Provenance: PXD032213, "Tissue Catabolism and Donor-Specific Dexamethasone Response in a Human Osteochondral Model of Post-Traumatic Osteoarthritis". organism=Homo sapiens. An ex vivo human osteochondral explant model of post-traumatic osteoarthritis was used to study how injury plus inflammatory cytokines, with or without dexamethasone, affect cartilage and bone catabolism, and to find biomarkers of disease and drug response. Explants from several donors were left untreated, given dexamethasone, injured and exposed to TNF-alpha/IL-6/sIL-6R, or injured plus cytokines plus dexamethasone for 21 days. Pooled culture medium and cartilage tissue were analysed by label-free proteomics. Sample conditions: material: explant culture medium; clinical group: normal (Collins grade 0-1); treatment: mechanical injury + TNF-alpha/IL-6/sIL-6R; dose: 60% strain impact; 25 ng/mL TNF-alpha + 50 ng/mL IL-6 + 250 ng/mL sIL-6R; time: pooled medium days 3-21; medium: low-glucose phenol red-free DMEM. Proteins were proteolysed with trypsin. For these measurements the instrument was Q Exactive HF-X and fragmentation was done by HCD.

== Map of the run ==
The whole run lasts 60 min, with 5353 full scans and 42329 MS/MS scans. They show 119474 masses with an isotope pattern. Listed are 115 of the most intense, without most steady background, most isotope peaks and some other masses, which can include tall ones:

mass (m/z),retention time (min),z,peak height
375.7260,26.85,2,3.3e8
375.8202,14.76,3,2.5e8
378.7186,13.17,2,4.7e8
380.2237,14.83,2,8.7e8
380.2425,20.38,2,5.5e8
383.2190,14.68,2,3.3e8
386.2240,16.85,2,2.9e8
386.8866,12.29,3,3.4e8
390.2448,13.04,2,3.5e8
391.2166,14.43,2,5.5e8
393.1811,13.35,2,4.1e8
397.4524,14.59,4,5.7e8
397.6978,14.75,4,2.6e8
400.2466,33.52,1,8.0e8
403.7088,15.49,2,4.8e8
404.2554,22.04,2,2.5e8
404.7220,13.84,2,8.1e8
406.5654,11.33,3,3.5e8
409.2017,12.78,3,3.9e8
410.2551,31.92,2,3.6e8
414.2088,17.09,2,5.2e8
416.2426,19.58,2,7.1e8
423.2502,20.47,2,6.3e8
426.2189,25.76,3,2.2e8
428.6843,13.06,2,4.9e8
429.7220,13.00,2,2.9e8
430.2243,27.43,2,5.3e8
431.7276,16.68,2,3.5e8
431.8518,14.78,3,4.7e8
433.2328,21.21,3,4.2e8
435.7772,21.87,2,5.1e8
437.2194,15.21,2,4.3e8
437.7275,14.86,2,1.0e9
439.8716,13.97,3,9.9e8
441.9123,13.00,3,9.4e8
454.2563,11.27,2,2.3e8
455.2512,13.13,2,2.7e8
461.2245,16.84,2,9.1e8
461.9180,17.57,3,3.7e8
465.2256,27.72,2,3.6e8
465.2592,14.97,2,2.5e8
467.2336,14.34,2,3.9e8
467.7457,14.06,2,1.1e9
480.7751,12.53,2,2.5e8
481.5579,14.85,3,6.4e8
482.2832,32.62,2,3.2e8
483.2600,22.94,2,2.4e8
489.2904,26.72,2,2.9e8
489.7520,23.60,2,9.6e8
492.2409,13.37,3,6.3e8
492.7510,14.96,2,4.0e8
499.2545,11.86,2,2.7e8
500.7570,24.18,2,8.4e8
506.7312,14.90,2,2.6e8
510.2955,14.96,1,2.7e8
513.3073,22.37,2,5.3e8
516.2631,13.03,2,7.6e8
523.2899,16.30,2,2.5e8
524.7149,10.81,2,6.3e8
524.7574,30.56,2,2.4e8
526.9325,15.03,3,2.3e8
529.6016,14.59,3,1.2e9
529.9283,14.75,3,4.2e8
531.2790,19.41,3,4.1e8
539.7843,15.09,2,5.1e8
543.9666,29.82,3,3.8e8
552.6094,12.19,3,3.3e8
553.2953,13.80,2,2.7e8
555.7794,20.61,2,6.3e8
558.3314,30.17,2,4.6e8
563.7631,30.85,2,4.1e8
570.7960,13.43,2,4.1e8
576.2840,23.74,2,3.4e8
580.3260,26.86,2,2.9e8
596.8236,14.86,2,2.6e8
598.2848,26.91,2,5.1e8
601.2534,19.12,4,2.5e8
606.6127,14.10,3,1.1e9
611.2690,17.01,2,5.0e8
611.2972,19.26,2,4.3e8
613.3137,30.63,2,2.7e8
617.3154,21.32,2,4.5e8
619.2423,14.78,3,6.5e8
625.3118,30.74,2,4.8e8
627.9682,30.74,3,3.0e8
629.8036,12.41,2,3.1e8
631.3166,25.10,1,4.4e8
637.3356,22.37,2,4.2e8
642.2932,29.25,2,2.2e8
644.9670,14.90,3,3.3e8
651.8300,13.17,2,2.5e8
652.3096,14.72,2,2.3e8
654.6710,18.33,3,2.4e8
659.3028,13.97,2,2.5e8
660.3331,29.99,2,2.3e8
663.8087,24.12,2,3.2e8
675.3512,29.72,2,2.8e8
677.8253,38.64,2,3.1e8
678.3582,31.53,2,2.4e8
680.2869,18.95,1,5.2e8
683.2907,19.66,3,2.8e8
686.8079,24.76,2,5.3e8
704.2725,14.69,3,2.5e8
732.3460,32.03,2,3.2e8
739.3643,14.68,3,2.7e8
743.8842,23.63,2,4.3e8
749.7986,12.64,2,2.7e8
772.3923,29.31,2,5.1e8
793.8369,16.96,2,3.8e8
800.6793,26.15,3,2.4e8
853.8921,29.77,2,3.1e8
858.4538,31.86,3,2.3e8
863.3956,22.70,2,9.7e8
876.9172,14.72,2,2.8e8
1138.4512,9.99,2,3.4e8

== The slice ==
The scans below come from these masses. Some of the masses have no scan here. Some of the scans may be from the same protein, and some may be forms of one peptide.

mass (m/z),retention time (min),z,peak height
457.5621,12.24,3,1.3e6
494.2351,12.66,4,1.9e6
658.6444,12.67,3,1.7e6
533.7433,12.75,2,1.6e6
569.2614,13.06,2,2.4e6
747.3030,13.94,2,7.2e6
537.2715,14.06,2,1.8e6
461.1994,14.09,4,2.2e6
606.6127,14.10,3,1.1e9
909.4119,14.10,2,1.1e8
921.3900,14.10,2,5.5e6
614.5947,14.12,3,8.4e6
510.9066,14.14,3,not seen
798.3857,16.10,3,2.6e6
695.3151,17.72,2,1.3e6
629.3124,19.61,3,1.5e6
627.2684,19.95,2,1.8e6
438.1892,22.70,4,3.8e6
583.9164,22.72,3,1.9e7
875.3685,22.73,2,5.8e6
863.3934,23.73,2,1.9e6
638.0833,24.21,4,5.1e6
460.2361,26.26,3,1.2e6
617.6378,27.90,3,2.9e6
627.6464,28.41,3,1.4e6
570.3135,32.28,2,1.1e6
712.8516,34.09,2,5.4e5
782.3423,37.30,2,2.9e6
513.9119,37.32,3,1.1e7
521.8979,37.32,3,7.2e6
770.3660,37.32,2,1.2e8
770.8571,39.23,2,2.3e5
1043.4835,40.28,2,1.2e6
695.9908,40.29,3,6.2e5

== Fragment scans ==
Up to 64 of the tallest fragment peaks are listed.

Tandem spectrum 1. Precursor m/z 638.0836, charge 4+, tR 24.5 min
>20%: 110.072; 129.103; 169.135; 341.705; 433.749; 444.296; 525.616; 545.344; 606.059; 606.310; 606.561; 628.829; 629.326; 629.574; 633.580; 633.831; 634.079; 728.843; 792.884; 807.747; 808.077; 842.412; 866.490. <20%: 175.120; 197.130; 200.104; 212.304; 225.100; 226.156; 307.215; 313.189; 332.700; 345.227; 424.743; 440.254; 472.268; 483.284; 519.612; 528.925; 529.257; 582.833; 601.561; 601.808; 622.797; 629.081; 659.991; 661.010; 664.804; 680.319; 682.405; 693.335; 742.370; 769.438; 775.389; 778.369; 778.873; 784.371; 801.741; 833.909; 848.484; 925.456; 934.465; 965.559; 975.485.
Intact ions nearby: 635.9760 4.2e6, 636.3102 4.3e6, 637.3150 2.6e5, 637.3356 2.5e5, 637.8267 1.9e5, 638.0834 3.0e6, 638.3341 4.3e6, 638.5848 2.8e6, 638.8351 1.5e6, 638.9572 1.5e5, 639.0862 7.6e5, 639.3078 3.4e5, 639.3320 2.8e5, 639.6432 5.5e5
Peptide candidates:
  KPVDEYKDC[Carbamidomethyl]HLAQVPSHTVVAR	99%
From: Serotransferrin (TF, P02787)
Ions assigned: [(175.12, "y(1)"), (345.23, "y(3)"), (444.30, "y(4)"), (545.34, "y(5)"), (682.41, "y(6)"), (341.71, "y(6)++"), (769.44, "y(7)"), (866.49, "y(8)"), (433.75, "y(8)++"), (965.56, "y(9)"), (483.28, "y(9)++"), (582.83, "y(11)++"), (472.27, "y(13)+++"), (525.62, "y(14)+++"), (661.01, "y(17)+++"), (742.37, "y(19)+++"), (775.39, "y(20)+++"), (807.75, "y(21)+++"), (606.06, "y(21)++++"), (226.16, "b(2)"), (440.25, "b(4)"), (975.49, "b(8)"), (693.34, "b(11)++"), (792.88, "b(13)++"), (528.93, "b(13)+++"), (842.41, "b(14)++"), (934.47, "b(16)++"), (332.70, "y(6)-H2O++"), (848.48, "y(8)-H2O"), (424.74, "y(8)-H2O++"), (307.22, "b(3)-H2O"), (784.37, "b(13)-NH3++"), (833.91, "b(14)-NH3++"), (925.46, "b(16)-H2O++"), (633.58, "p-H2O++++"), (633.83, "p-NH3++++"), (169.14, "int PV-CO"), (197.13, "int PV"), (200.10, "int AQ"), (225.10, "int SH"), (313.19, "int LAQ"), (110.07, "immonium H"), (529.26, "b(13)+++ 13C"), (606.31, "y(21)++++ 13C"), (606.56, "y(21)++++ 13C2"), (634.08, "p-NH3++++ 13C"), (808.08, "y(21)+++ 13C")]

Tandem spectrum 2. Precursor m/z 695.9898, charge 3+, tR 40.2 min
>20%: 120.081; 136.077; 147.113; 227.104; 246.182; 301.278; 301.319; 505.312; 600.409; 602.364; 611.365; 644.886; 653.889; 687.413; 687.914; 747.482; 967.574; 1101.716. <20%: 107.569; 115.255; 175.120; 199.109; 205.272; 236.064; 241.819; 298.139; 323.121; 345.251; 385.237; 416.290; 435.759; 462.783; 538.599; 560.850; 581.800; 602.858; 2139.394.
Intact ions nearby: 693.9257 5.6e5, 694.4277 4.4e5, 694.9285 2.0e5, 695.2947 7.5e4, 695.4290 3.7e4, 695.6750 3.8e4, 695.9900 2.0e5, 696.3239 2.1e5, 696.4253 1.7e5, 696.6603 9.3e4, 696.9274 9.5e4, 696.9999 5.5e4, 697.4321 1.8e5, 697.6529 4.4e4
Peptide candidates:
  SDNC[Carbamidomethyl]EDTPEAGYFAIAVVK	90%
From: Serotransferrin (TF, P02787)
Ions assigned: [(147.11, "y(1)"), (246.18, "y(2)"), (345.25, "y(3)"), (416.29, "y(4)"), (600.41, "y(6)"), (747.48, "y(7)"), (967.57, "y(9)"), (298.14, "int PEA"), (120.08, "immonium F"), (136.08, "immonium Y")]

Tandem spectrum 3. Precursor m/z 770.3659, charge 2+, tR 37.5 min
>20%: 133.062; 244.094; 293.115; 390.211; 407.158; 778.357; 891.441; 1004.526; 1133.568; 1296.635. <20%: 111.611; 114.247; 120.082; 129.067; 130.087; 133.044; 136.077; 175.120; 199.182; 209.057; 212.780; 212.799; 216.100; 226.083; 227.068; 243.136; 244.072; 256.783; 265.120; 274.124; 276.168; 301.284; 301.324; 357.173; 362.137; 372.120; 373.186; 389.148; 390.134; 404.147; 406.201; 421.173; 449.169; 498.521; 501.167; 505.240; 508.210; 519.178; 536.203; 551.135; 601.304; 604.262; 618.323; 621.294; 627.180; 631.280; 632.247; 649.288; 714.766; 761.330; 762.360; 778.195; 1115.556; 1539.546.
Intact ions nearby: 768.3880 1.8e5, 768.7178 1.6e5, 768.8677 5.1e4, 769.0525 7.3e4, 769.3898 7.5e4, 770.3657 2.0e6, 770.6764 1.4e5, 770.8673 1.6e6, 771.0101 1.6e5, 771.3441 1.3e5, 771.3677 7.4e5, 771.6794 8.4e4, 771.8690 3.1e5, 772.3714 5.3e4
Peptide candidates:
  DQYELLC[Carbamidomethyl]LDNTR	99%
From: Serotransferrin (TF, P02787)
Ions assigned: [(175.12, "y(1)"), (276.17, "y(2)"), (390.21, "y(3)"), (505.24, "y(4)"), (618.32, "y(5)"), (778.36, "y(6)"), (891.44, "y(7)"), (1004.53, "y(8)"), (1133.57, "y(9)"), (1296.64, "y(10)"), (244.09, "b(2)"), (407.16, "b(3)"), (536.20, "b(4)"), (649.29, "b(5)"), (373.19, "y(3)-NH3"), (601.30, "y(5)-NH3"), (761.33, "y(6)-NH3"), (1115.56, "y(9)-H2O"), (226.08, "b(2)-H2O"), (227.07, "b(2)-NH3"), (389.15, "b(3)-H2O"), (390.13, "b(3)-NH3"), (519.18, "b(4)-NH3"), (631.28, "b(5)-H2O"), (216.10, "a(2)"), (508.21, "a(4)"), (621.29, "a(5)"), (243.14, "int EL"), (265.12, "int YE-CO"), (274.12, "int LC[Carbamidomethyl]"), (293.12, "int YE"), (406.20, "int YEL"), (421.17, "int QYE"), (133.04, "immonium C(cam)"), (136.08, "immonium Y")]

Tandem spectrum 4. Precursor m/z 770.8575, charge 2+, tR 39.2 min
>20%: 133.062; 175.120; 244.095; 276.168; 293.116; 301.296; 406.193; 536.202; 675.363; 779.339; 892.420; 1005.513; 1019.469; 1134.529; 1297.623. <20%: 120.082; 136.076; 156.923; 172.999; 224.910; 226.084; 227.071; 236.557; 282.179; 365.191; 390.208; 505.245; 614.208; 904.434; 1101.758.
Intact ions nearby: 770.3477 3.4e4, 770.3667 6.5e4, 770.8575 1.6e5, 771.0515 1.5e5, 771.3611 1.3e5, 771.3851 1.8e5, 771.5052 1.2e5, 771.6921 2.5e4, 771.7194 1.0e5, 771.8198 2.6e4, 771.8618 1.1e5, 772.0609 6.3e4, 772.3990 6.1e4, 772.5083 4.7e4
Against scan 3, the neutral mass is about 0.98 Da heavier. Shared peaks include that scan's b(2), b(4), y(1) and y(2). Moved by the same mass: that scan's y(6) to 779.34, y(7) to 892.42, y(8) to 1005.51, y(9) to 1134.53, y(10) to 1297.62.
Peptide candidates:
  DQYELLC[Carbamidomethyl]LDN[Deamidated]TR	60%
From: Serotransferrin (TF, P02787), if the peptide is right
Ions assigned: [(175.12, "y(1)"), (276.17, "y(2)"), (779.34, "y(6)"), (892.42, "y(7)"), (1005.51, "y(8)"), (1134.53, "y(9)"), (1297.62, "y(10)"), (244.10, "b(2)"), (536.20, "b(4)"), (226.08, "b(2)-H2O"), (227.07, "b(2)-NH3"), (293.12, "int YE"), (136.08, "immonium Y")]

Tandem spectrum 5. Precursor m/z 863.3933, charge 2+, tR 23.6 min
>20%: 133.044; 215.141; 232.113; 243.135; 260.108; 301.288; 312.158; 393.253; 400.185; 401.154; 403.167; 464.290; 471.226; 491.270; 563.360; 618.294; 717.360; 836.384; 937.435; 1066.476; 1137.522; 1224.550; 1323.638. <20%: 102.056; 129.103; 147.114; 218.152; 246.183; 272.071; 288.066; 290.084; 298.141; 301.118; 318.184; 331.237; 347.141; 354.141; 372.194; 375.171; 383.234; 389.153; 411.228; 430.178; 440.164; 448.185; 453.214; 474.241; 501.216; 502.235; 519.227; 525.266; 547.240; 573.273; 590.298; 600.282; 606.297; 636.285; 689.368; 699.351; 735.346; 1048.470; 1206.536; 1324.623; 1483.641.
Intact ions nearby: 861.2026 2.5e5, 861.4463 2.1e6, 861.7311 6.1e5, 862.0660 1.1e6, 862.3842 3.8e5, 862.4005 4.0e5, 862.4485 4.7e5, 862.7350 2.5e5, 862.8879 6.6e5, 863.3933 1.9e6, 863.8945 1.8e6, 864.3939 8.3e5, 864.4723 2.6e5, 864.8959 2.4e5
Peptide candidates:
  IEC[Carbamidomethyl]VSAETTEDC[Carbamidomethyl]IAK	99%
From: Serotransferrin (TF, P02787)
Ions assigned: [(147.11, "y(1)"), (218.15, "y(2)"), (331.24, "y(3)"), (491.27, "y(4)"), (606.30, "y(5)"), (735.35, "y(6)"), (836.38, "y(7)"), (937.44, "y(8)"), (1066.48, "y(9)"), (1137.52, "y(10)"), (1224.55, "y(11)"), (1323.64, "y(12)"), (1483.64, "y(13)"), (243.14, "b(2)"), (403.17, "b(3)"), (502.24, "b(4)"), (129.10, "y(1)-H2O"), (474.24, "y(4)-NH3"), (1048.47, "y(9)-H2O"), (1206.54, "y(11)-H2O"), (215.14, "a(2)"), (375.17, "a(3)"), (232.11, "int C[Carbamidomethyl]V-CO"), (260.11, "int C[Carbamidomethyl]V"), (272.07, "int EC[Carbamidomethyl]-H2O"), (290.08, "int EC[Carbamidomethyl]"), (347.14, "int C[Carbamidomethyl]VS"), (389.15, "int EC[Carbamidomethyl]V"), (102.06, "immonium E"), (133.04, "immonium C(cam)")]

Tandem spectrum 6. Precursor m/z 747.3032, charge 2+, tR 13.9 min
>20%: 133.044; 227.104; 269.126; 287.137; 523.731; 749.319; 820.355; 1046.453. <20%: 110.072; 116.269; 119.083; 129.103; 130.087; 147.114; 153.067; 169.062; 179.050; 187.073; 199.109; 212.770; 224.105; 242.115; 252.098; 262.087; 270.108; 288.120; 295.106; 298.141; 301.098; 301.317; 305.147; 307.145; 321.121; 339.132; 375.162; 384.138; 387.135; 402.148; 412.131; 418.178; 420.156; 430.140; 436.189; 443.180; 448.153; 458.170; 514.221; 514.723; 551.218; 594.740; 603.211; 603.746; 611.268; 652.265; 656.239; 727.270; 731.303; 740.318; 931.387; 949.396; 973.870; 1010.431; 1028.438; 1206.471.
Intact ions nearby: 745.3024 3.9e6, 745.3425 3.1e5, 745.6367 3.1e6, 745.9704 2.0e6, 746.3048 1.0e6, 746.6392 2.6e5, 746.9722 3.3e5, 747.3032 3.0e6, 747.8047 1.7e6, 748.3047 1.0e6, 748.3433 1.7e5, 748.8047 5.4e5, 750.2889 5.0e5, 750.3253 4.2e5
Peptide candidates:
  EGTC[Carbamidomethyl]PEAPTDEC[Carbamidomethyl]K	99%
From: Serotransferrin (TF, P02787)
Ions assigned: [(147.11, "y(1)"), (307.15, "y(2)"), (436.19, "y(3)"), (551.22, "y(4)"), (652.27, "y(5)"), (749.32, "y(6)"), (375.16, "y(6)++"), (820.36, "y(7)"), (949.40, "y(8)"), (1046.45, "y(9)"), (523.73, "y(9)++"), (603.75, "y(10)++"), (187.07, "b(2)"), (288.12, "b(3)"), (448.15, "b(4)"), (129.10, "y(1)-H2O"), (130.09, "y(1)-NH3"), (418.18, "y(3)-H2O"), (731.30, "y(6)-H2O"), (931.39, "y(8)-H2O"), (1028.44, "y(9)-H2O"), (514.72, "y(9)-H2O++"), (594.74, "y(10)-H2O++"), (169.06, "b(2)-H2O"), (270.11, "b(3)-H2O"), (430.14, "b(4)-H2O"), (656.24, "b(6)-H2O"), (727.27, "b(7)-H2O"), (420.16, "a(4)"), (199.11, "int PT"), (227.10, "int PE"), (262.09, "int TC[Carbamidomethyl]"), (298.14, "int PEA"), (387.14, "int C[Carbamidomethyl]PE"), (443.18, "int PTDE"), (458.17, "int C[Carbamidomethyl]PEA"), (603.21, "int PTDEC[Carbamidomethyl]"), (611.27, "int PEAPTD"), (133.04, "immonium C(cam)")]

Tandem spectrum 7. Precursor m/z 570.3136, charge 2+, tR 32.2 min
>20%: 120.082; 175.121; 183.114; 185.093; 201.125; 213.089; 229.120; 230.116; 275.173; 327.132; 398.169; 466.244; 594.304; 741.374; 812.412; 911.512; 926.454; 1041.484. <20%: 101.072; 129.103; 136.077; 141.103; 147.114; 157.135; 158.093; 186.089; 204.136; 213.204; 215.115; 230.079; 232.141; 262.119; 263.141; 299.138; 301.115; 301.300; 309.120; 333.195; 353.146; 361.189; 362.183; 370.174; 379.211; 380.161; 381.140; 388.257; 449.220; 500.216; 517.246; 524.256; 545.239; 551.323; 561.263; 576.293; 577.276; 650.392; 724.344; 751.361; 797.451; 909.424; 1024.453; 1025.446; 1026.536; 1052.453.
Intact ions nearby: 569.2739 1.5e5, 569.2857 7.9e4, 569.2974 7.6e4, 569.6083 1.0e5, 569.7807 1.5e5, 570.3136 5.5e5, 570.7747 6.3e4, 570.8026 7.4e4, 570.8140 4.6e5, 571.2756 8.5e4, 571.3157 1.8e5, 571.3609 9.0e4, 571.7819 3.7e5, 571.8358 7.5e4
Peptide candidates:
  LDGGFVYIAGK	99%
From: Serotransferrin (TF, P02787)
Ions assigned: [(147.11, "y(1)"), (204.14, "y(2)"), (275.17, "y(3)"), (388.26, "y(4)"), (551.32, "y(5)"), (650.39, "y(6)"), (911.51, "y(9)"), (1026.54, "y(10)"), (229.12, "b(2)"), (129.10, "y(1)-H2O"), (201.13, "a(2)"), (230.08, "int DGG"), (262.12, "int GGF"), (361.19, "int GGFV"), (120.08, "immonium F"), (136.08, "immonium Y")]

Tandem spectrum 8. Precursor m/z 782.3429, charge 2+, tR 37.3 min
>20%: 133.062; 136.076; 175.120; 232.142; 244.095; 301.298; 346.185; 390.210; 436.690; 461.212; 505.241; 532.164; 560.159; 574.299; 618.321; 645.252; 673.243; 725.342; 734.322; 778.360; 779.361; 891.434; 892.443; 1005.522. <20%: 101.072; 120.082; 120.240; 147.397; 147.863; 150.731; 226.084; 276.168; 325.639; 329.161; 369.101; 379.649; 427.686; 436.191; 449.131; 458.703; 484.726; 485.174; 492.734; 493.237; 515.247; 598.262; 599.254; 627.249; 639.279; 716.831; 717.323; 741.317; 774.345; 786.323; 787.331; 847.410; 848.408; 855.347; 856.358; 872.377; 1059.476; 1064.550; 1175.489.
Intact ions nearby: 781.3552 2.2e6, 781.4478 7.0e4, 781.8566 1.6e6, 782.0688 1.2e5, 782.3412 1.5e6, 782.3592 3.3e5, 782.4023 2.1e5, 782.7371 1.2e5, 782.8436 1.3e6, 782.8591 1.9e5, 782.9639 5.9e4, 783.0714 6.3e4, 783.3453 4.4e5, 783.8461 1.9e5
Compared with scan 3, this peptide measures about 23.95 Da heavier. Shared peaks include scan 3's b(2), y(1), y(2), y(3), y(4), y(5), y(6) and y(7). Shifted by that mass: scan 3's b(4) to 560.16, b(5) to 673.24.
Peptide candidates:
  DQYELLC[Carbamidomethyl]LDNTR plus an aluminium ion in place of three protons (+23.958 Da), site not determined	90%
From: Serotransferrin (TF, P02787)
Ions assigned: [(175.12, "y(1)"), (276.17, "y(2)"), (390.21, "y(3)"), (505.24, "y(4)"), (618.32, "y(5)"), (778.36, "y(6)"), (891.43, "y(7)"), (244.10, "b(2)"), (560.16, "b(4)"), (673.24, "b(5)"), (786.32, "b(6)"), (226.08, "b(2)-H2O"), (532.16, "a(4)"), (645.25, "a(5)"), (101.07, "immonium Q"), (136.08, "immonium Y")]

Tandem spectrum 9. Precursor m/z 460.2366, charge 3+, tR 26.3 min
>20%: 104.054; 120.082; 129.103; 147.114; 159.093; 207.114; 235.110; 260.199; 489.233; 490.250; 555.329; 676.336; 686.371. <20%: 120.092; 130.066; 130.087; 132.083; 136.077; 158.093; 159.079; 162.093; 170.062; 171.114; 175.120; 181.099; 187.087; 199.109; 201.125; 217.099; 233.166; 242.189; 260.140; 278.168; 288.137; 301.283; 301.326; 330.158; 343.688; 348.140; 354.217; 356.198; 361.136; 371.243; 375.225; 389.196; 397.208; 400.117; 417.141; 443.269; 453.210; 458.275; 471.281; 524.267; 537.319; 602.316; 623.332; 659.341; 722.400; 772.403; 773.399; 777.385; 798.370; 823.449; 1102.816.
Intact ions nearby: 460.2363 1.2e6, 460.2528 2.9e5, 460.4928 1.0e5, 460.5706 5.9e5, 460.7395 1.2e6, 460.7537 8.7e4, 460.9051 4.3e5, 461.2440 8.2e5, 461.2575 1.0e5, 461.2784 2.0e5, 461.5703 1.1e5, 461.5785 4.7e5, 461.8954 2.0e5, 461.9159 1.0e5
Peptide candidates:
  KSASDLTWDN[Deamidated]LK	99%
From: Serotransferrin (TF, P02787)
Ions assigned: [(147.11, "y(1)"), (260.20, "y(2)"), (375.23, "y(3)"), (490.25, "y(4)"), (676.34, "y(5)"), (777.39, "y(6)"), (389.20, "y(6)++"), (489.23, "b(5)"), (602.32, "b(6)"), (129.10, "y(1)-H2O"), (130.09, "y(1)-NH3"), (242.19, "y(2)-H2O"), (330.16, "y(5)-NH3++"), (199.11, "b(2)-NH3"), (356.20, "b(4)-H2O"), (361.14, "int SASD"), (417.14, "int WDN[Deamidated]"), (159.09, "immonium W")]

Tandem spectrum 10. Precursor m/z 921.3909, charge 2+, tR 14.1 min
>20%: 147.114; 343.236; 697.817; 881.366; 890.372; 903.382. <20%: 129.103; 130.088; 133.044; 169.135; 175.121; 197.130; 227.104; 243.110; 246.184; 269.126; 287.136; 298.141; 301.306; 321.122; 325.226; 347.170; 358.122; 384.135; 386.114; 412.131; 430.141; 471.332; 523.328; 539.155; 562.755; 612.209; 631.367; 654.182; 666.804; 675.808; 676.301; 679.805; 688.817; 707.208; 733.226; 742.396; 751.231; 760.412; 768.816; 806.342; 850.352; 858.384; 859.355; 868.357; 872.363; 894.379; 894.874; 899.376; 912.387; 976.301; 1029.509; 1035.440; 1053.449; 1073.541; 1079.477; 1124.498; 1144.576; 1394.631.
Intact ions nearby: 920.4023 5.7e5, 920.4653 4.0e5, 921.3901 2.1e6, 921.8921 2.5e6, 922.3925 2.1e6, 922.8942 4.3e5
Relative to scan 6, the neutral mass is about 348.18 Da heavier. The peaks in common include that scan's y(1). Moved by the same mass, divided by the ion's charge: that scan's y(9) to 1394.63 (y(12) here), y(9)++ to 697.82 (y(12)++ here).
Peptide candidates:
  EGTC[Carbamidomethyl]PEAPTDEC[Carbamidomethyl]KPVK plus an aluminium ion in place of three protons (+23.958 Da), site not determined	90%
From: Serotransferrin (TF, P02787)
Ions assigned: [(147.11, "y(1)"), (246.18, "y(2)"), (343.24, "y(3)"), (471.33, "y(4)"), (631.37, "y(5)"), (760.41, "y(6)"), (1073.54, "y(9)"), (1144.58, "y(10)"), (1394.63, "y(12)"), (697.82, "y(12)++"), (129.10, "y(1)-H2O"), (130.09, "y(1)-NH3"), (325.23, "y(3)-H2O"), (742.40, "y(6)-H2O"), (688.82, "y(12)-H2O++"), (430.14, "b(4)-H2O"), (751.23, "b(7)-H2O"), (912.39, "p-H2O++"), (169.14, "int PV-CO"), (197.13, "int PV"), (133.04, "immonium C(cam)")]

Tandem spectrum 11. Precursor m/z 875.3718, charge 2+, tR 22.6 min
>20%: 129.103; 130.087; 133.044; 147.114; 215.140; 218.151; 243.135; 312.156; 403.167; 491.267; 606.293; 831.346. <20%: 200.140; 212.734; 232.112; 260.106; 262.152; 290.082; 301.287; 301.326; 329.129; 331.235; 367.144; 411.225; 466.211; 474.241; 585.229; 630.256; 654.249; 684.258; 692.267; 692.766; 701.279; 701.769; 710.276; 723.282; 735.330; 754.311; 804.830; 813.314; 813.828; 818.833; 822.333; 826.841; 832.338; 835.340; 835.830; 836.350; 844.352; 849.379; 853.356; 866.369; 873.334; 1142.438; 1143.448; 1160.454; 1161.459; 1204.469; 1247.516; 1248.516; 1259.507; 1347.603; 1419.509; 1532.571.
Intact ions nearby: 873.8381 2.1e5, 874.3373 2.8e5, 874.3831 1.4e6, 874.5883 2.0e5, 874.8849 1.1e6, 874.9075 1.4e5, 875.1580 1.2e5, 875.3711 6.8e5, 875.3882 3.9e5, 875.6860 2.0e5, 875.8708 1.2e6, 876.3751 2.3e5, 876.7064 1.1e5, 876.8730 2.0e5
Relative to scan 5, this peptide measures about 23.96 Da heavier. Shared peaks include scan 5's b(2), b(3), y(1), y(2), y(3), y(4), y(5) and y(6). Shifted by that mass: that scan's y(10) to 1161.46, y(11) to 1248.52.
Peptide candidates:
  IEC[Carbamidomethyl]VSAETTEDC[Carbamidomethyl]IAK with an aluminium ion in place of three protons (+23.958 Da) (unlocalised)	90%
From: Serotransferrin (TF, P02787)
Ions assigned: [(147.11, "y(1)"), (218.15, "y(2)"), (331.24, "y(3)"), (491.27, "y(4)"), (606.29, "y(5)"), (735.33, "y(6)"), (1161.46, "y(10)"), (1248.52, "y(11)"), (754.31, "y(13)++"), (818.83, "y(14)++"), (243.14, "b(2)"), (403.17, "b(3)"), (813.31, "b(7)"), (1419.51, "b(12)"), (1532.57, "b(13)"), (129.10, "y(1)-H2O"), (130.09, "y(1)-NH3"), (200.14, "y(2)-H2O"), (474.24, "y(4)-NH3"), (1143.45, "y(10)-H2O"), (215.14, "a(2)"), (866.37, "p-H2O++"), (232.11, "int C[Carbamidomethyl]V-CO"), (260.11, "int C[Carbamidomethyl]V"), (290.08, "int EC[Carbamidomethyl]"), (133.04, "immonium C(cam)")]

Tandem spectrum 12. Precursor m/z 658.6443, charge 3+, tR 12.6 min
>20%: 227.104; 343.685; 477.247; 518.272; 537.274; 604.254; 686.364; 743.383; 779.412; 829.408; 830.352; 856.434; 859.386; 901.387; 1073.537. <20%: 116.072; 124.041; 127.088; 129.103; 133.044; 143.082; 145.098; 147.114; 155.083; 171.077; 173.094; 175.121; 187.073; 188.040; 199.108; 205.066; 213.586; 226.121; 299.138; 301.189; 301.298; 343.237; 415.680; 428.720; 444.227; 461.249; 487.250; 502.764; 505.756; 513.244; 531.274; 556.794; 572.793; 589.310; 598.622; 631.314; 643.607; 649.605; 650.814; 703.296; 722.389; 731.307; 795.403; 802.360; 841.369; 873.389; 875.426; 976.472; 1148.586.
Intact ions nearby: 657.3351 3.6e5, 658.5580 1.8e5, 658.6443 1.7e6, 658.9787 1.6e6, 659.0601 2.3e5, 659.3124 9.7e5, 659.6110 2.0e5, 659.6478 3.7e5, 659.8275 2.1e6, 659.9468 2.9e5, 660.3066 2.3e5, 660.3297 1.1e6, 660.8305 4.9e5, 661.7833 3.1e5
Relative to scan 10, the neutral mass is about 132.14 Da heavier. Shared peaks include that scan's y(1), y(3) and y(9).
Peptide candidates:
  REGTC[Carbamidomethyl]PEAPTDEC[Carbamidomethyl]KPVK	99%
From: Serotransferrin (TF, P02787)
Ions assigned: [(147.11, "y(1)"), (343.24, "y(3)"), (875.43, "y(7)"), (976.47, "y(8)"), (1073.54, "y(9)"), (537.27, "y(9)++"), (572.79, "y(10)++"), (444.23, "b(4)"), (604.25, "b(5)"), (830.35, "b(7)"), (415.68, "b(7)++"), (901.39, "b(8)"), (129.10, "y(1)-H2O"), (743.38, "y(6)-NH3"), (802.36, "a(7)"), (873.39, "a(8)"), (731.31, "int PTDEC[Carbamidomethyl]K"), (133.04, "immonium C(cam)")]

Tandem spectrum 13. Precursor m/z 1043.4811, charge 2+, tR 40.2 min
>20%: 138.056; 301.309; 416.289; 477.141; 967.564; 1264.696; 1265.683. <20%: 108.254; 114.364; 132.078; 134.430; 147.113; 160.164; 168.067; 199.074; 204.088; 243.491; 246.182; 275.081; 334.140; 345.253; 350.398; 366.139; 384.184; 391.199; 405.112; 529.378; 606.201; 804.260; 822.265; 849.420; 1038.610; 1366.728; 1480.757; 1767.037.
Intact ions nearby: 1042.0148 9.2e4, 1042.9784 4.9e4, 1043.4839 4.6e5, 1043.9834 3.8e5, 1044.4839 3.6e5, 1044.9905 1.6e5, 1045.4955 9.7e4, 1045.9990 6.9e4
The same neutral mass as scan 2, at another charge and at about the same time. The peaks in common include scan 2's y(1), y(2), y(3), y(4) and y(9).
Peptide candidates:
  SDNC[Carbamidomethyl]EDTPEAGYFAIAVVK	99%
From: Serotransferrin (TF, P02787)
Ions assigned: [(147.11, "y(1)"), (246.18, "y(2)"), (345.25, "y(3)"), (416.29, "y(4)"), (529.38, "y(5)"), (967.56, "y(9)"), (1038.61, "y(10)"), (1264.70, "y(12)"), (1480.76, "y(14)"), (477.14, "b(4)"), (822.27, "b(7)"), (804.26, "b(7)-H2O"), (275.08, "int NC[Carbamidomethyl]"), (405.11, "int C[Carbamidomethyl]ED")]

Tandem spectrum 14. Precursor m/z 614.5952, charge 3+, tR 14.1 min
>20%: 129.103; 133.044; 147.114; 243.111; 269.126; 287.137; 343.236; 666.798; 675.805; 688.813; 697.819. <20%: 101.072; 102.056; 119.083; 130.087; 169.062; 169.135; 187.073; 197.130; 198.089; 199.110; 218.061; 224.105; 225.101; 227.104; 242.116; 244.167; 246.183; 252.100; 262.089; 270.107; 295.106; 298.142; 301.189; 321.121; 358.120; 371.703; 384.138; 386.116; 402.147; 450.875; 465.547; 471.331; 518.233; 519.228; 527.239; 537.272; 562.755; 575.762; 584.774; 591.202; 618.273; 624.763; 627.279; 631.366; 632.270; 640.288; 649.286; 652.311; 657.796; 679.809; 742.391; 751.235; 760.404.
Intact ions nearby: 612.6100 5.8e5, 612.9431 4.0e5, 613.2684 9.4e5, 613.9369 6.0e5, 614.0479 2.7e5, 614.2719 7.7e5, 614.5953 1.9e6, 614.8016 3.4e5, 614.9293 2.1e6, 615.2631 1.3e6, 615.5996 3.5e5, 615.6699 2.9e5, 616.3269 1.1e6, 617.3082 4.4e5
The same neutral mass as scan 10, in a different charge state and at about the same time. The peaks in common include scan 10's y(1), y(2), y(3), y(4), y(5), y(6) and y(12)++.
Peptide candidates:
  EGTC[Carbamidomethyl]PEAPTDEC[Carbamidomethyl]KPVK plus an aluminium ion in place of three protons (+23.958 Da), site not determined	90%
From: Serotransferrin (TF, P02787)
Ions assigned: [(147.11, "y(1)"), (246.18, "y(2)"), (343.24, "y(3)"), (471.33, "y(4)"), (631.37, "y(5)"), (760.40, "y(6)"), (537.27, "y(9)++"), (649.29, "y(11)++"), (697.82, "y(12)++"), (187.07, "b(2)"), (129.10, "y(1)-H2O"), (130.09, "y(1)-NH3"), (742.39, "y(6)-H2O"), (371.70, "y(6)-H2O++"), (640.29, "y(11)-H2O++"), (688.81, "y(12)-H2O++"), (169.06, "b(2)-H2O"), (270.11, "b(3)-H2O"), (751.24, "b(7)-H2O"), (102.06, "a(1)"), (133.04, "immonium C(cam)")]

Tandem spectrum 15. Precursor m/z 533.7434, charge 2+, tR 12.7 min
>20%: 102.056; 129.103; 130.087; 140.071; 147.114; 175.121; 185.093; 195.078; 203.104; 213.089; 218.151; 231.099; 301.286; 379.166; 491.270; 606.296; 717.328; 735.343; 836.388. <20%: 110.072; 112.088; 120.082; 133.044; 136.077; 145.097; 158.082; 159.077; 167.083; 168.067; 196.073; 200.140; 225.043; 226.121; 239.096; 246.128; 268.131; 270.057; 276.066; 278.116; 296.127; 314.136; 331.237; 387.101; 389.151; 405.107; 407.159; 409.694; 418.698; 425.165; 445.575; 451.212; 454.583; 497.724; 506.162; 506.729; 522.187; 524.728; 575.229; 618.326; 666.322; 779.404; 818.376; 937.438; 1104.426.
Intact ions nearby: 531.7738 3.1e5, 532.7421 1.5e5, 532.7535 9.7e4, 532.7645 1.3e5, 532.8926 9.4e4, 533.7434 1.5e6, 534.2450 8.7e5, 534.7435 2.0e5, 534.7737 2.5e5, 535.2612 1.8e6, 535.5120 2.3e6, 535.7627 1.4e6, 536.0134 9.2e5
Compared with scan 5, the neutral mass is about 659.30 Da lighter. Shared peaks include scan 5's y(1), y(2), y(3), y(4), y(5), y(6), y(7) and y(8).
Peptide candidates:
  ETTEDC[Carbamidomethyl]IAK	99%
From: Serotransferrin (TF, P02787)
Ions assigned: [(147.11, "y(1)"), (218.15, "y(2)"), (331.24, "y(3)"), (491.27, "y(4)"), (606.30, "y(5)"), (735.34, "y(6)"), (836.39, "y(7)"), (418.70, "y(7)++"), (937.44, "y(8)"), (231.10, "b(2)"), (129.10, "y(1)-H2O"), (130.09, "y(1)-NH3"), (200.14, "y(2)-H2O"), (717.33, "y(6)-H2O"), (818.38, "y(7)-H2O"), (409.69, "y(7)-H2O++"), (213.09, "b(2)-H2O"), (314.14, "b(3)-H2O"), (102.06, "a(1)"), (203.10, "a(2)"), (276.07, "int DC[Carbamidomethyl]"), (389.15, "int DC[Carbamidomethyl]I"), (506.16, "int TEDC[Carbamidomethyl]"), (133.04, "immonium C(cam)")]

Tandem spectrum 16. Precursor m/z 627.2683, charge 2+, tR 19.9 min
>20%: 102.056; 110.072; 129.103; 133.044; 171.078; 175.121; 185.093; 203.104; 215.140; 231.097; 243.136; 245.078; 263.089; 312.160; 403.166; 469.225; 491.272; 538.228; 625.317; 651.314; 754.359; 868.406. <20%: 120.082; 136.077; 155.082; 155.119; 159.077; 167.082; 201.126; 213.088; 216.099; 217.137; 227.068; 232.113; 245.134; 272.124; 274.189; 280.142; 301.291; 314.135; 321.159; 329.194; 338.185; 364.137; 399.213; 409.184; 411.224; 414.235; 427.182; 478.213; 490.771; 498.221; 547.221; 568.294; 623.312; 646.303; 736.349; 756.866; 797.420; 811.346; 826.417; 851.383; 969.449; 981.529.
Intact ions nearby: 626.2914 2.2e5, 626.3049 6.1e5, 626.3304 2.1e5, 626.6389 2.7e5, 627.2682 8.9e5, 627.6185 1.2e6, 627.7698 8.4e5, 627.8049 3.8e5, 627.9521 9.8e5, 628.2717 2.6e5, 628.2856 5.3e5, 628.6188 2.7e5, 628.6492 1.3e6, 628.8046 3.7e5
Peptide candidates:
  IEC[Carbamidomethyl]VSAETTED	40%
From: Serotransferrin (TF, P02787), if the peptide is right
Ions assigned: [(263.09, "y(2)"), (364.14, "y(3)"), (243.14, "b(2)"), (403.17, "b(3)"), (245.08, "y(2)-H2O"), (215.14, "a(2)"), (102.06, "immonium E"), (133.04, "immonium C(cam)")]

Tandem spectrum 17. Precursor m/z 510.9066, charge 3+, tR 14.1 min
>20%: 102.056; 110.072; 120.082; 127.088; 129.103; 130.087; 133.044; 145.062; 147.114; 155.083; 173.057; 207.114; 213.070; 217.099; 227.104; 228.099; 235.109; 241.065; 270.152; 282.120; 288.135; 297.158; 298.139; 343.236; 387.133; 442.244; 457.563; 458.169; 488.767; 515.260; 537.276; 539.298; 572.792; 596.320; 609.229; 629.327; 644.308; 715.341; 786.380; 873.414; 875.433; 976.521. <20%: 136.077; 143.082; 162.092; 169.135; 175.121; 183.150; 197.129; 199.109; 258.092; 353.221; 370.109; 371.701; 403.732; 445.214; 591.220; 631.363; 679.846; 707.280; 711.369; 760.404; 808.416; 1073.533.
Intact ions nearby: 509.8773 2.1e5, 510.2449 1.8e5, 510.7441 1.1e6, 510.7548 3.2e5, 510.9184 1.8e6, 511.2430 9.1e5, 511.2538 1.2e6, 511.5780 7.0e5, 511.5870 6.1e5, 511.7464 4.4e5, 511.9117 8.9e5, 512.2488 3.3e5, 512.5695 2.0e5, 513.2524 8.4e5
Compared with scan 12, this peptide measures about 443.21 Da lighter. Recurring here: that scan's y(1), y(3), y(7), y(9), y(9)++ and y(10)++. Shifted by that mass: that scan's b(7) to 387.13 (b(3) here), b(8) to 458.17 (b(4) here).
Peptide candidates:
  C[Carbamidomethyl]PEAPTDEC[Carbamidomethyl]KPVK	99%
From: Serotransferrin (TF, P02787)
Ions assigned: [(147.11, "y(1)"), (343.24, "y(3)"), (631.36, "y(5)"), (760.40, "y(6)"), (875.43, "y(7)"), (1073.53, "y(9)"), (537.28, "y(9)++"), (572.79, "y(10)++"), (457.56, "y(12)+++"), (258.09, "b(2)"), (387.13, "b(3)"), (458.17, "b(4)"), (129.10, "y(1)-H2O"), (130.09, "y(1)-NH3"), (371.70, "y(6)-H2O++"), (133.04, "a(1)"), (298.14, "int PEA"), (102.06, "immonium E")]

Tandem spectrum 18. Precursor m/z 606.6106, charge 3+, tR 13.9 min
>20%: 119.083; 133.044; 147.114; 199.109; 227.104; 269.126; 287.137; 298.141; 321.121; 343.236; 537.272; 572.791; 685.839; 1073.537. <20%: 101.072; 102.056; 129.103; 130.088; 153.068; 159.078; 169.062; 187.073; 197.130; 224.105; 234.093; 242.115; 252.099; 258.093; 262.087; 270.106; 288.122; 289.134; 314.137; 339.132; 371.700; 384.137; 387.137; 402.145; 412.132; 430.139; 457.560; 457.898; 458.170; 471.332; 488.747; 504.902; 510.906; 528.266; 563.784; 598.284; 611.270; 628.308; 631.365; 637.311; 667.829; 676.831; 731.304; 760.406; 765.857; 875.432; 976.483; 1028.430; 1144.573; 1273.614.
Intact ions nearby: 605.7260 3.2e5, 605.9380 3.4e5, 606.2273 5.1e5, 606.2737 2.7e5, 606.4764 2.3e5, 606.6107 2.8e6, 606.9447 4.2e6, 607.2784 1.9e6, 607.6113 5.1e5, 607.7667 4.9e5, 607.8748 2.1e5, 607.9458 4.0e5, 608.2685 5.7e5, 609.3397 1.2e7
Relative to scan 14, the neutral mass is about 23.95 Da lighter. The peaks in common include that scan's b(2), y(1), y(3), y(4), y(5), y(6) and y(9)++. Moved by the same mass, divided by the ion's charge: scan 14's y(11)++ to 637.31, y(12)++ to 685.84.
Peptide candidates:
  EGTC[Carbamidomethyl]PEAPTDEC[Carbamidomethyl]KPVK	99%
From: Serotransferrin (TF, P02787)
Ions assigned: [(147.11, "y(1)"), (343.24, "y(3)"), (471.33, "y(4)"), (631.37, "y(5)"), (760.41, "y(6)"), (875.43, "y(7)"), (976.48, "y(8)"), (488.75, "y(8)++"), (1073.54, "y(9)"), (537.27, "y(9)++"), (1144.57, "y(10)"), (572.79, "y(10)++"), (1273.61, "y(11)"), (637.31, "y(11)++"), (685.84, "y(12)++"), (765.86, "y(13)++"), (510.91, "y(13)+++"), (187.07, "b(2)"), (288.12, "b(3)"), (129.10, "y(1)-H2O"), (130.09, "y(1)-NH3"), (371.70, "y(6)-H2O++"), (528.27, "y(9)-H2O++"), (563.78, "y(10)-H2O++"), (628.31, "y(11)-H2O++"), (676.83, "y(12)-H2O++"), (169.06, "b(2)-H2O"), (430.14, "b(4)-H2O"), (102.06, "a(1)"), (159.08, "a(2)"), (197.13, "int PV"), (199.11, "int PT"), (227.10, "int PE"), (234.09, "int TC[Carbamidomethyl]-CO"), (258.09, "int C[Carbamidomethyl]P"), (262.09, "int TC[Carbamidomethyl]"), (289.13, "int C[Carbamidomethyl]K"), (298.14, "int PEA"), (314.14, "int PTD"), (387.14, "int C[Carbamidomethyl]PE"), (458.17, "int C[Carbamidomethyl]PEA"), (611.27, "int PEAPTD"), (731.30, "int PTDEC[Carbamidomethyl]K"), (133.04, "immonium C(cam)")]

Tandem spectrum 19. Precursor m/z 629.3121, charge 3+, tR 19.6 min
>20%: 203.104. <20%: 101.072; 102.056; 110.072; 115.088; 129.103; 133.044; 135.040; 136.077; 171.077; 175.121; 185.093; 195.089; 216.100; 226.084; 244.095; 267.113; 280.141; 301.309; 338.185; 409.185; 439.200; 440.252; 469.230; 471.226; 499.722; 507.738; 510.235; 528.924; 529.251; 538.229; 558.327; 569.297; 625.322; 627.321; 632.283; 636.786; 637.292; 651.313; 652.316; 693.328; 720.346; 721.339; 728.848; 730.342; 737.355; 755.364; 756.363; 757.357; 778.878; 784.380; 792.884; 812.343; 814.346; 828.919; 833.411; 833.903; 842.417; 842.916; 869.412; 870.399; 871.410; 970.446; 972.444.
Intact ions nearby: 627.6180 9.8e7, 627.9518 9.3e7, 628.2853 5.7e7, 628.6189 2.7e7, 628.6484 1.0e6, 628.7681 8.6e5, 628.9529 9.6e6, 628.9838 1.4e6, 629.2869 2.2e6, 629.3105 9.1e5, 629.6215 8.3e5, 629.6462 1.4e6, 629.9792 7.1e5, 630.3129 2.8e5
Relative to scan 1, the neutral mass is about 663.39 Da lighter. Recurring here: that scan's b(4), b(11)++, b(13)++ and b(14)++. Moved by the same mass: scan 1's y(8) to 203.10 (y(2) here).
Peptide candidates:
  KPVDEYKDC[Carbamidomethyl]HLAQVPS	90%
From: Serotransferrin (TF, P02787)
Ions assigned: [(203.10, "y(2)"), (440.25, "b(4)"), (569.30, "b(5)"), (636.79, "b(10)++"), (693.33, "b(11)++"), (728.85, "b(12)++"), (792.88, "b(13)++"), (842.42, "b(14)++"), (185.09, "y(2)-H2O"), (870.40, "y(15)-H2O++"), (720.35, "b(12)-NH3++"), (833.41, "b(14)-H2O++"), (833.90, "b(14)-NH3++"), (101.07, "immonium Q"), (102.06, "immonium E"), (110.07, "immonium H"), (133.04, "immonium C(cam)"), (136.08, "immonium Y"), (637.29, "b(10)++ 13C"), (842.92, "b(14)++ 13C")]

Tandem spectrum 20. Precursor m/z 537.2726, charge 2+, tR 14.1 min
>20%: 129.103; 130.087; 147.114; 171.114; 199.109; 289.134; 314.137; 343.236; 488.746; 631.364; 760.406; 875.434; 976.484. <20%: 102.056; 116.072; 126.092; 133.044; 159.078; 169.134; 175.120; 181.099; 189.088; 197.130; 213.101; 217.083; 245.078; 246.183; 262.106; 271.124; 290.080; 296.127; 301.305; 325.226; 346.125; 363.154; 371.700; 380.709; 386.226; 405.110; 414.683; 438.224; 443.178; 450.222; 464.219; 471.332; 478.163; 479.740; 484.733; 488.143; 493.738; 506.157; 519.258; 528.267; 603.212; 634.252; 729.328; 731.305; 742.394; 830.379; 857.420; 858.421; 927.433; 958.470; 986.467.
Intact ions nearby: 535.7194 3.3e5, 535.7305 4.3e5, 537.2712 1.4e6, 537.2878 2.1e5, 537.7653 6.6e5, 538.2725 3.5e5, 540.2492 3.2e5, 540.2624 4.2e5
Against scan 17, the neutral mass is about 457.17 Da lighter. The peaks in common include scan 17's y(1), y(3), y(5), y(6) and y(7).
Peptide candidates:
  PTDEC[Carbamidomethyl]KPVK	99%
From: Serotransferrin (TF, P02787)
Ions assigned: [(147.11, "y(1)"), (246.18, "y(2)"), (343.24, "y(3)"), (471.33, "y(4)"), (631.36, "y(5)"), (760.41, "y(6)"), (380.71, "y(6)++"), (875.43, "y(7)"), (438.22, "y(7)++"), (976.48, "y(8)"), (488.75, "y(8)++"), (199.11, "b(2)"), (314.14, "b(3)"), (443.18, "b(4)"), (603.21, "b(5)"), (731.31, "b(6)"), (414.68, "b(7)++"), (927.43, "b(8)"), (464.22, "b(8)++"), (129.10, "y(1)-H2O"), (130.09, "y(1)-NH3"), (325.23, "y(3)-H2O"), (742.39, "y(6)-H2O"), (371.70, "y(6)-H2O++"), (857.42, "y(7)-H2O"), (958.47, "y(8)-H2O"), (479.74, "y(8)-H2O++"), (181.10, "b(2)-H2O"), (296.13, "b(3)-H2O"), (171.11, "a(2)"), (528.27, "p-H2O++"), (169.13, "int PV-CO"), (189.09, "int TD-CO"), (197.13, "int PV"), (217.08, "int TD"), (245.08, "int DE"), (289.13, "int C[Carbamidomethyl]K"), (290.08, "int EC[Carbamidomethyl]"), (346.13, "int TDE"), (405.11, "int DEC[Carbamidomethyl]"), (506.16, "int TDEC[Carbamidomethyl]"), (102.06, "immonium E"), (133.04, "immonium C(cam)"), (858.42, "y(7)-H2O 13C")]

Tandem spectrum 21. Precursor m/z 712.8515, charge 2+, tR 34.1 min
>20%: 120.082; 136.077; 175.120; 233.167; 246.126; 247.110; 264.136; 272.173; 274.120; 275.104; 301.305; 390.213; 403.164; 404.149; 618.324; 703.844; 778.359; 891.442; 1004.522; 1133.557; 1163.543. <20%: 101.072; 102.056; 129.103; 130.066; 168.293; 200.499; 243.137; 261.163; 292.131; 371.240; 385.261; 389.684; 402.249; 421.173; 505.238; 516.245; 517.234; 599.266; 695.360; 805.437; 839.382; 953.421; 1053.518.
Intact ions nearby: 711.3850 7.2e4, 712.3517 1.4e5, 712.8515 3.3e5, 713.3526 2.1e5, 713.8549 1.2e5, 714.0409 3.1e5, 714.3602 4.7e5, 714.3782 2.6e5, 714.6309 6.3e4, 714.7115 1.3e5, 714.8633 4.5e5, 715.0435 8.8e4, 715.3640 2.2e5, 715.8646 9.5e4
Against scan 3, this peptide measures about 115.03 Da lighter. The peaks in common include scan 3's y(1), y(3), y(4), y(5), y(6), y(7), y(8) and y(9). Moved by the same mass: scan 3's b(3) to 292.13 (b(2) here), b(4) to 421.17 (b(3) here).
Peptide candidates:
  QYELLC[Carbamidomethyl]LDNTR	99%
From: Serotransferrin (TF, P02787)
Ions assigned: [(175.12, "y(1)"), (390.21, "y(3)"), (505.24, "y(4)"), (618.32, "y(5)"), (778.36, "y(6)"), (389.68, "y(6)++"), (891.44, "y(7)"), (1004.52, "y(8)"), (1133.56, "y(9)"), (292.13, "b(2)"), (421.17, "b(3)"), (274.12, "b(2)-H2O"), (275.10, "b(2)-NH3"), (403.16, "b(3)-H2O"), (404.15, "b(3)-NH3"), (516.25, "b(4)-H2O"), (517.23, "b(4)-NH3"), (101.07, "a(1)"), (264.14, "a(2)"), (703.84, "p-H2O++"), (243.14, "int EL"), (102.06, "immonium E"), (136.08, "immonium Y")]

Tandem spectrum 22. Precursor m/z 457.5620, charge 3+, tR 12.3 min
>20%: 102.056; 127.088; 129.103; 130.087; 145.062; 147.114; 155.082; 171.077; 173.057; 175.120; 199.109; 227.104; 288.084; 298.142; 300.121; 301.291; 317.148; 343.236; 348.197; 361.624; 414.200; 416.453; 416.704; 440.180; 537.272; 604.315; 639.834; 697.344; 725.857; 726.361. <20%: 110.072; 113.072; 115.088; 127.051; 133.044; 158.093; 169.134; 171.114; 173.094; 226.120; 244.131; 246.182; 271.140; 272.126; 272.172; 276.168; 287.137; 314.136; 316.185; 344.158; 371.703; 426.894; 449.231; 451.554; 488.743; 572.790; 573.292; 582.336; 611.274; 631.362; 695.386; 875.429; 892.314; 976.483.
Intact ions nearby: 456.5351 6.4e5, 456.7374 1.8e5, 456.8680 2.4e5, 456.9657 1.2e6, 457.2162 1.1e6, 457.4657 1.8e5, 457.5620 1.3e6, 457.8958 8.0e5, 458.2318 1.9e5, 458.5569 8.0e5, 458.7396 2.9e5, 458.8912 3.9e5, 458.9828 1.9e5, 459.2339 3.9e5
Compared with scan 17, the neutral mass is about 160.03 Da lighter. Recurring here: scan 17's y(1), y(3), y(5), y(7), y(9)++ and y(10)++. Moved by the same mass: scan 17's b(3) to 227.10 (b(2) here), b(4) to 298.14 (b(3) here).
Peptide candidates:
  PEAPTDEC[Carbamidomethyl]KPVK	99%
From: Serotransferrin (TF, P02787)
Ions assigned: [(147.11, "y(1)"), (246.18, "y(2)"), (343.24, "y(3)"), (631.36, "y(5)"), (316.19, "y(5)++"), (875.43, "y(7)"), (976.48, "y(8)"), (488.74, "y(8)++"), (537.27, "y(9)++"), (572.79, "y(10)++"), (227.10, "b(2)"), (298.14, "b(3)"), (611.27, "b(6)"), (129.10, "y(1)-H2O"), (130.09, "y(1)-NH3"), (371.70, "y(6)-H2O++"), (199.11, "a(2)"), (451.55, "p-H2O+++"), (314.14, "int PTD"), (102.06, "immonium E"), (133.04, "immonium C(cam)")]

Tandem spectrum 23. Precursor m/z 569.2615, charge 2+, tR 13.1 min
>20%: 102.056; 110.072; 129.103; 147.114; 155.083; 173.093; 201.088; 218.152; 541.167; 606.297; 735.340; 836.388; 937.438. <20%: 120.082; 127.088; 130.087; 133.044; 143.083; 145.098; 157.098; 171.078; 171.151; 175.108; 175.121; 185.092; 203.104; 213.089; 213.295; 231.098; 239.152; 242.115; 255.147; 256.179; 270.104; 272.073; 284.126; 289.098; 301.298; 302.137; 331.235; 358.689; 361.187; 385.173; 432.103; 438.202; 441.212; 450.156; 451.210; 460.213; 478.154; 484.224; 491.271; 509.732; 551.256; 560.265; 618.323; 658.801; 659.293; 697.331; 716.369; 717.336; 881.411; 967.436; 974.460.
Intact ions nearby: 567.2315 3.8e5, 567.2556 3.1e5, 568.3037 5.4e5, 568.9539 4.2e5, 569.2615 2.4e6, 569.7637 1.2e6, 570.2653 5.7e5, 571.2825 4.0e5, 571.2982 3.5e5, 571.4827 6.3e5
Relative to scan 15, the neutral mass is about 71.04 Da heavier. The peaks in common include scan 15's y(1), y(2), y(3), y(4), y(5), y(6), y(7) and y(8). Shifted by that mass: that scan's b(2) to 302.14 (b(3) here).
Peptide candidates:
  AETTEDC[Carbamidomethyl]IAK	99%
From: Serotransferrin (TF, P02787)
Ions assigned: [(147.11, "y(1)"), (218.15, "y(2)"), (331.24, "y(3)"), (491.27, "y(4)"), (606.30, "y(5)"), (735.34, "y(6)"), (836.39, "y(7)"), (937.44, "y(8)"), (201.09, "b(2)"), (302.14, "b(3)"), (129.10, "y(1)-H2O"), (130.09, "y(1)-NH3"), (717.34, "y(6)-H2O"), (460.21, "y(8)-H2O++"), (284.13, "b(3)-H2O"), (385.17, "b(4)-H2O"), (173.09, "a(2)"), (175.11, "int TT-CO"), (185.09, "int TT-H2O"), (203.10, "int TT"), (213.09, "int ET-H2O"), (231.10, "int ET"), (102.06, "immonium E"), (133.04, "immonium C(cam)")]

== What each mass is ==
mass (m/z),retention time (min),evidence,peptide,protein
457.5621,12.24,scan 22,PEAPTDEC[Carbamidomethyl]KPVK,TF
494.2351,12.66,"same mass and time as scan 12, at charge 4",REGTC[Carbamidomethyl]PEAPTDEC[Carbamidomethyl]KPVK,TF
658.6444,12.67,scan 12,REGTC[Carbamidomethyl]PEAPTDEC[Carbamidomethyl]KPVK,TF
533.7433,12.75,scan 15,ETTEDC[Carbamidomethyl]IAK,TF
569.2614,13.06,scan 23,AETTEDC[Carbamidomethyl]IAK,TF
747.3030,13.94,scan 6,EGTC[Carbamidomethyl]PEAPTDEC[Carbamidomethyl]K,TF
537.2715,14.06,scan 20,PTDEC[Carbamidomethyl]KPVK,TF
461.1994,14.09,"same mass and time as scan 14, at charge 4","EGTC[Carbamidomethyl]PEAPTDEC[Carbamidomethyl]KPVK plus an aluminium ion in place of three protons (+23.958 Da), site not determined",TF
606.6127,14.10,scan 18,EGTC[Carbamidomethyl]PEAPTDEC[Carbamidomethyl]KPVK,TF
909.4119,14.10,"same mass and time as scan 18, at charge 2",EGTC[Carbamidomethyl]PEAPTDEC[Carbamidomethyl]KPVK,TF
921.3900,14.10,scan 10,"EGTC[Carbamidomethyl]PEAPTDEC[Carbamidomethyl]KPVK, carrying an aluminium ion in place of three protons (+23.958 Da) at an undetermined site",TF
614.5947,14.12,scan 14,EGTC[Carbamidomethyl]PEAPTDEC[Carbamidomethyl]KPVK with an aluminium ion in place of three protons (+23.958 Da); the site is not settled,TF
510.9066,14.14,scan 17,C[Carbamidomethyl]PEAPTDEC[Carbamidomethyl]KPVK,TF
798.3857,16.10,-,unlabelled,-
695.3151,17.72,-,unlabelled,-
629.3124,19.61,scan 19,KPVDEYKDC[Carbamidomethyl]HLAQVPS,TF
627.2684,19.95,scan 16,IEC[Carbamidomethyl]VSAETTED (only a guess),"TF, if the peptide is right"
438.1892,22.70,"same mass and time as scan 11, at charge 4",IEC[Carbamidomethyl]VSAETTEDC[Carbamidomethyl]IAK + an aluminium ion in place of three protons (+23.958 Da) (site open),TF
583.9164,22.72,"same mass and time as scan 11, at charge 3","IEC[Carbamidomethyl]VSAETTEDC[Carbamidomethyl]IAK and an aluminium ion in place of three protons (+23.958 Da), position not fixed by the fragments",TF
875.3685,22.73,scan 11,"IEC[Carbamidomethyl]VSAETTEDC[Carbamidomethyl]IAK plus an aluminium ion in place of three protons (+23.958 Da), site not determined",TF
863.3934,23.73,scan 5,IEC[Carbamidomethyl]VSAETTEDC[Carbamidomethyl]IAK,TF
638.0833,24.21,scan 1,KPVDEYKDC[Carbamidomethyl]HLAQVPSHTVVAR,TF
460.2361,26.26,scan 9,KSASDLTWDN[Deamidated]LK,TF
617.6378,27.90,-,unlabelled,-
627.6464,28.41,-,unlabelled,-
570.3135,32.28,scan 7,LDGGFVYIAGK,TF
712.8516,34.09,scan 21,QYELLC[Carbamidomethyl]LDNTR,TF
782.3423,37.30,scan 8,DQYELLC[Carbamidomethyl]LDNTR with an aluminium ion in place of three protons (+23.958 Da); the site is not settled,TF
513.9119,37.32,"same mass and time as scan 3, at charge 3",DQYELLC[Carbamidomethyl]LDNTR,TF
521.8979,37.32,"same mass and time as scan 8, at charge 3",DQYELLC[Carbamidomethyl]LDNTR + an aluminium ion in place of three protons (+23.958 Da) (site open),TF
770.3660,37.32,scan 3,DQYELLC[Carbamidomethyl]LDNTR,TF
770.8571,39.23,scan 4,DQYELLC[Carbamidomethyl]LDN[Deamidated]TR (uncertain),"TF, if the peptide is right"
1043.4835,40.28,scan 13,SDNC[Carbamidomethyl]EDTPEAGYFAIAVVK,TF
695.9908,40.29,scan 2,SDNC[Carbamidomethyl]EDTPEAGYFAIAVVK,TF

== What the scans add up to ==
- Scans 1, 2, 3, 5, 6, 7, 8, 9, 10, 11, 12, 13, 14, 15, 17, 18, 19, 20, 21, 22 and 23: 16 peptides of Serotransferrin (TF, P02787). These scans cover residues 240-273, 346-362, 385-399, 410-420 and 434-464 of its 698 residues. Scans 4 and 16 may belong here too.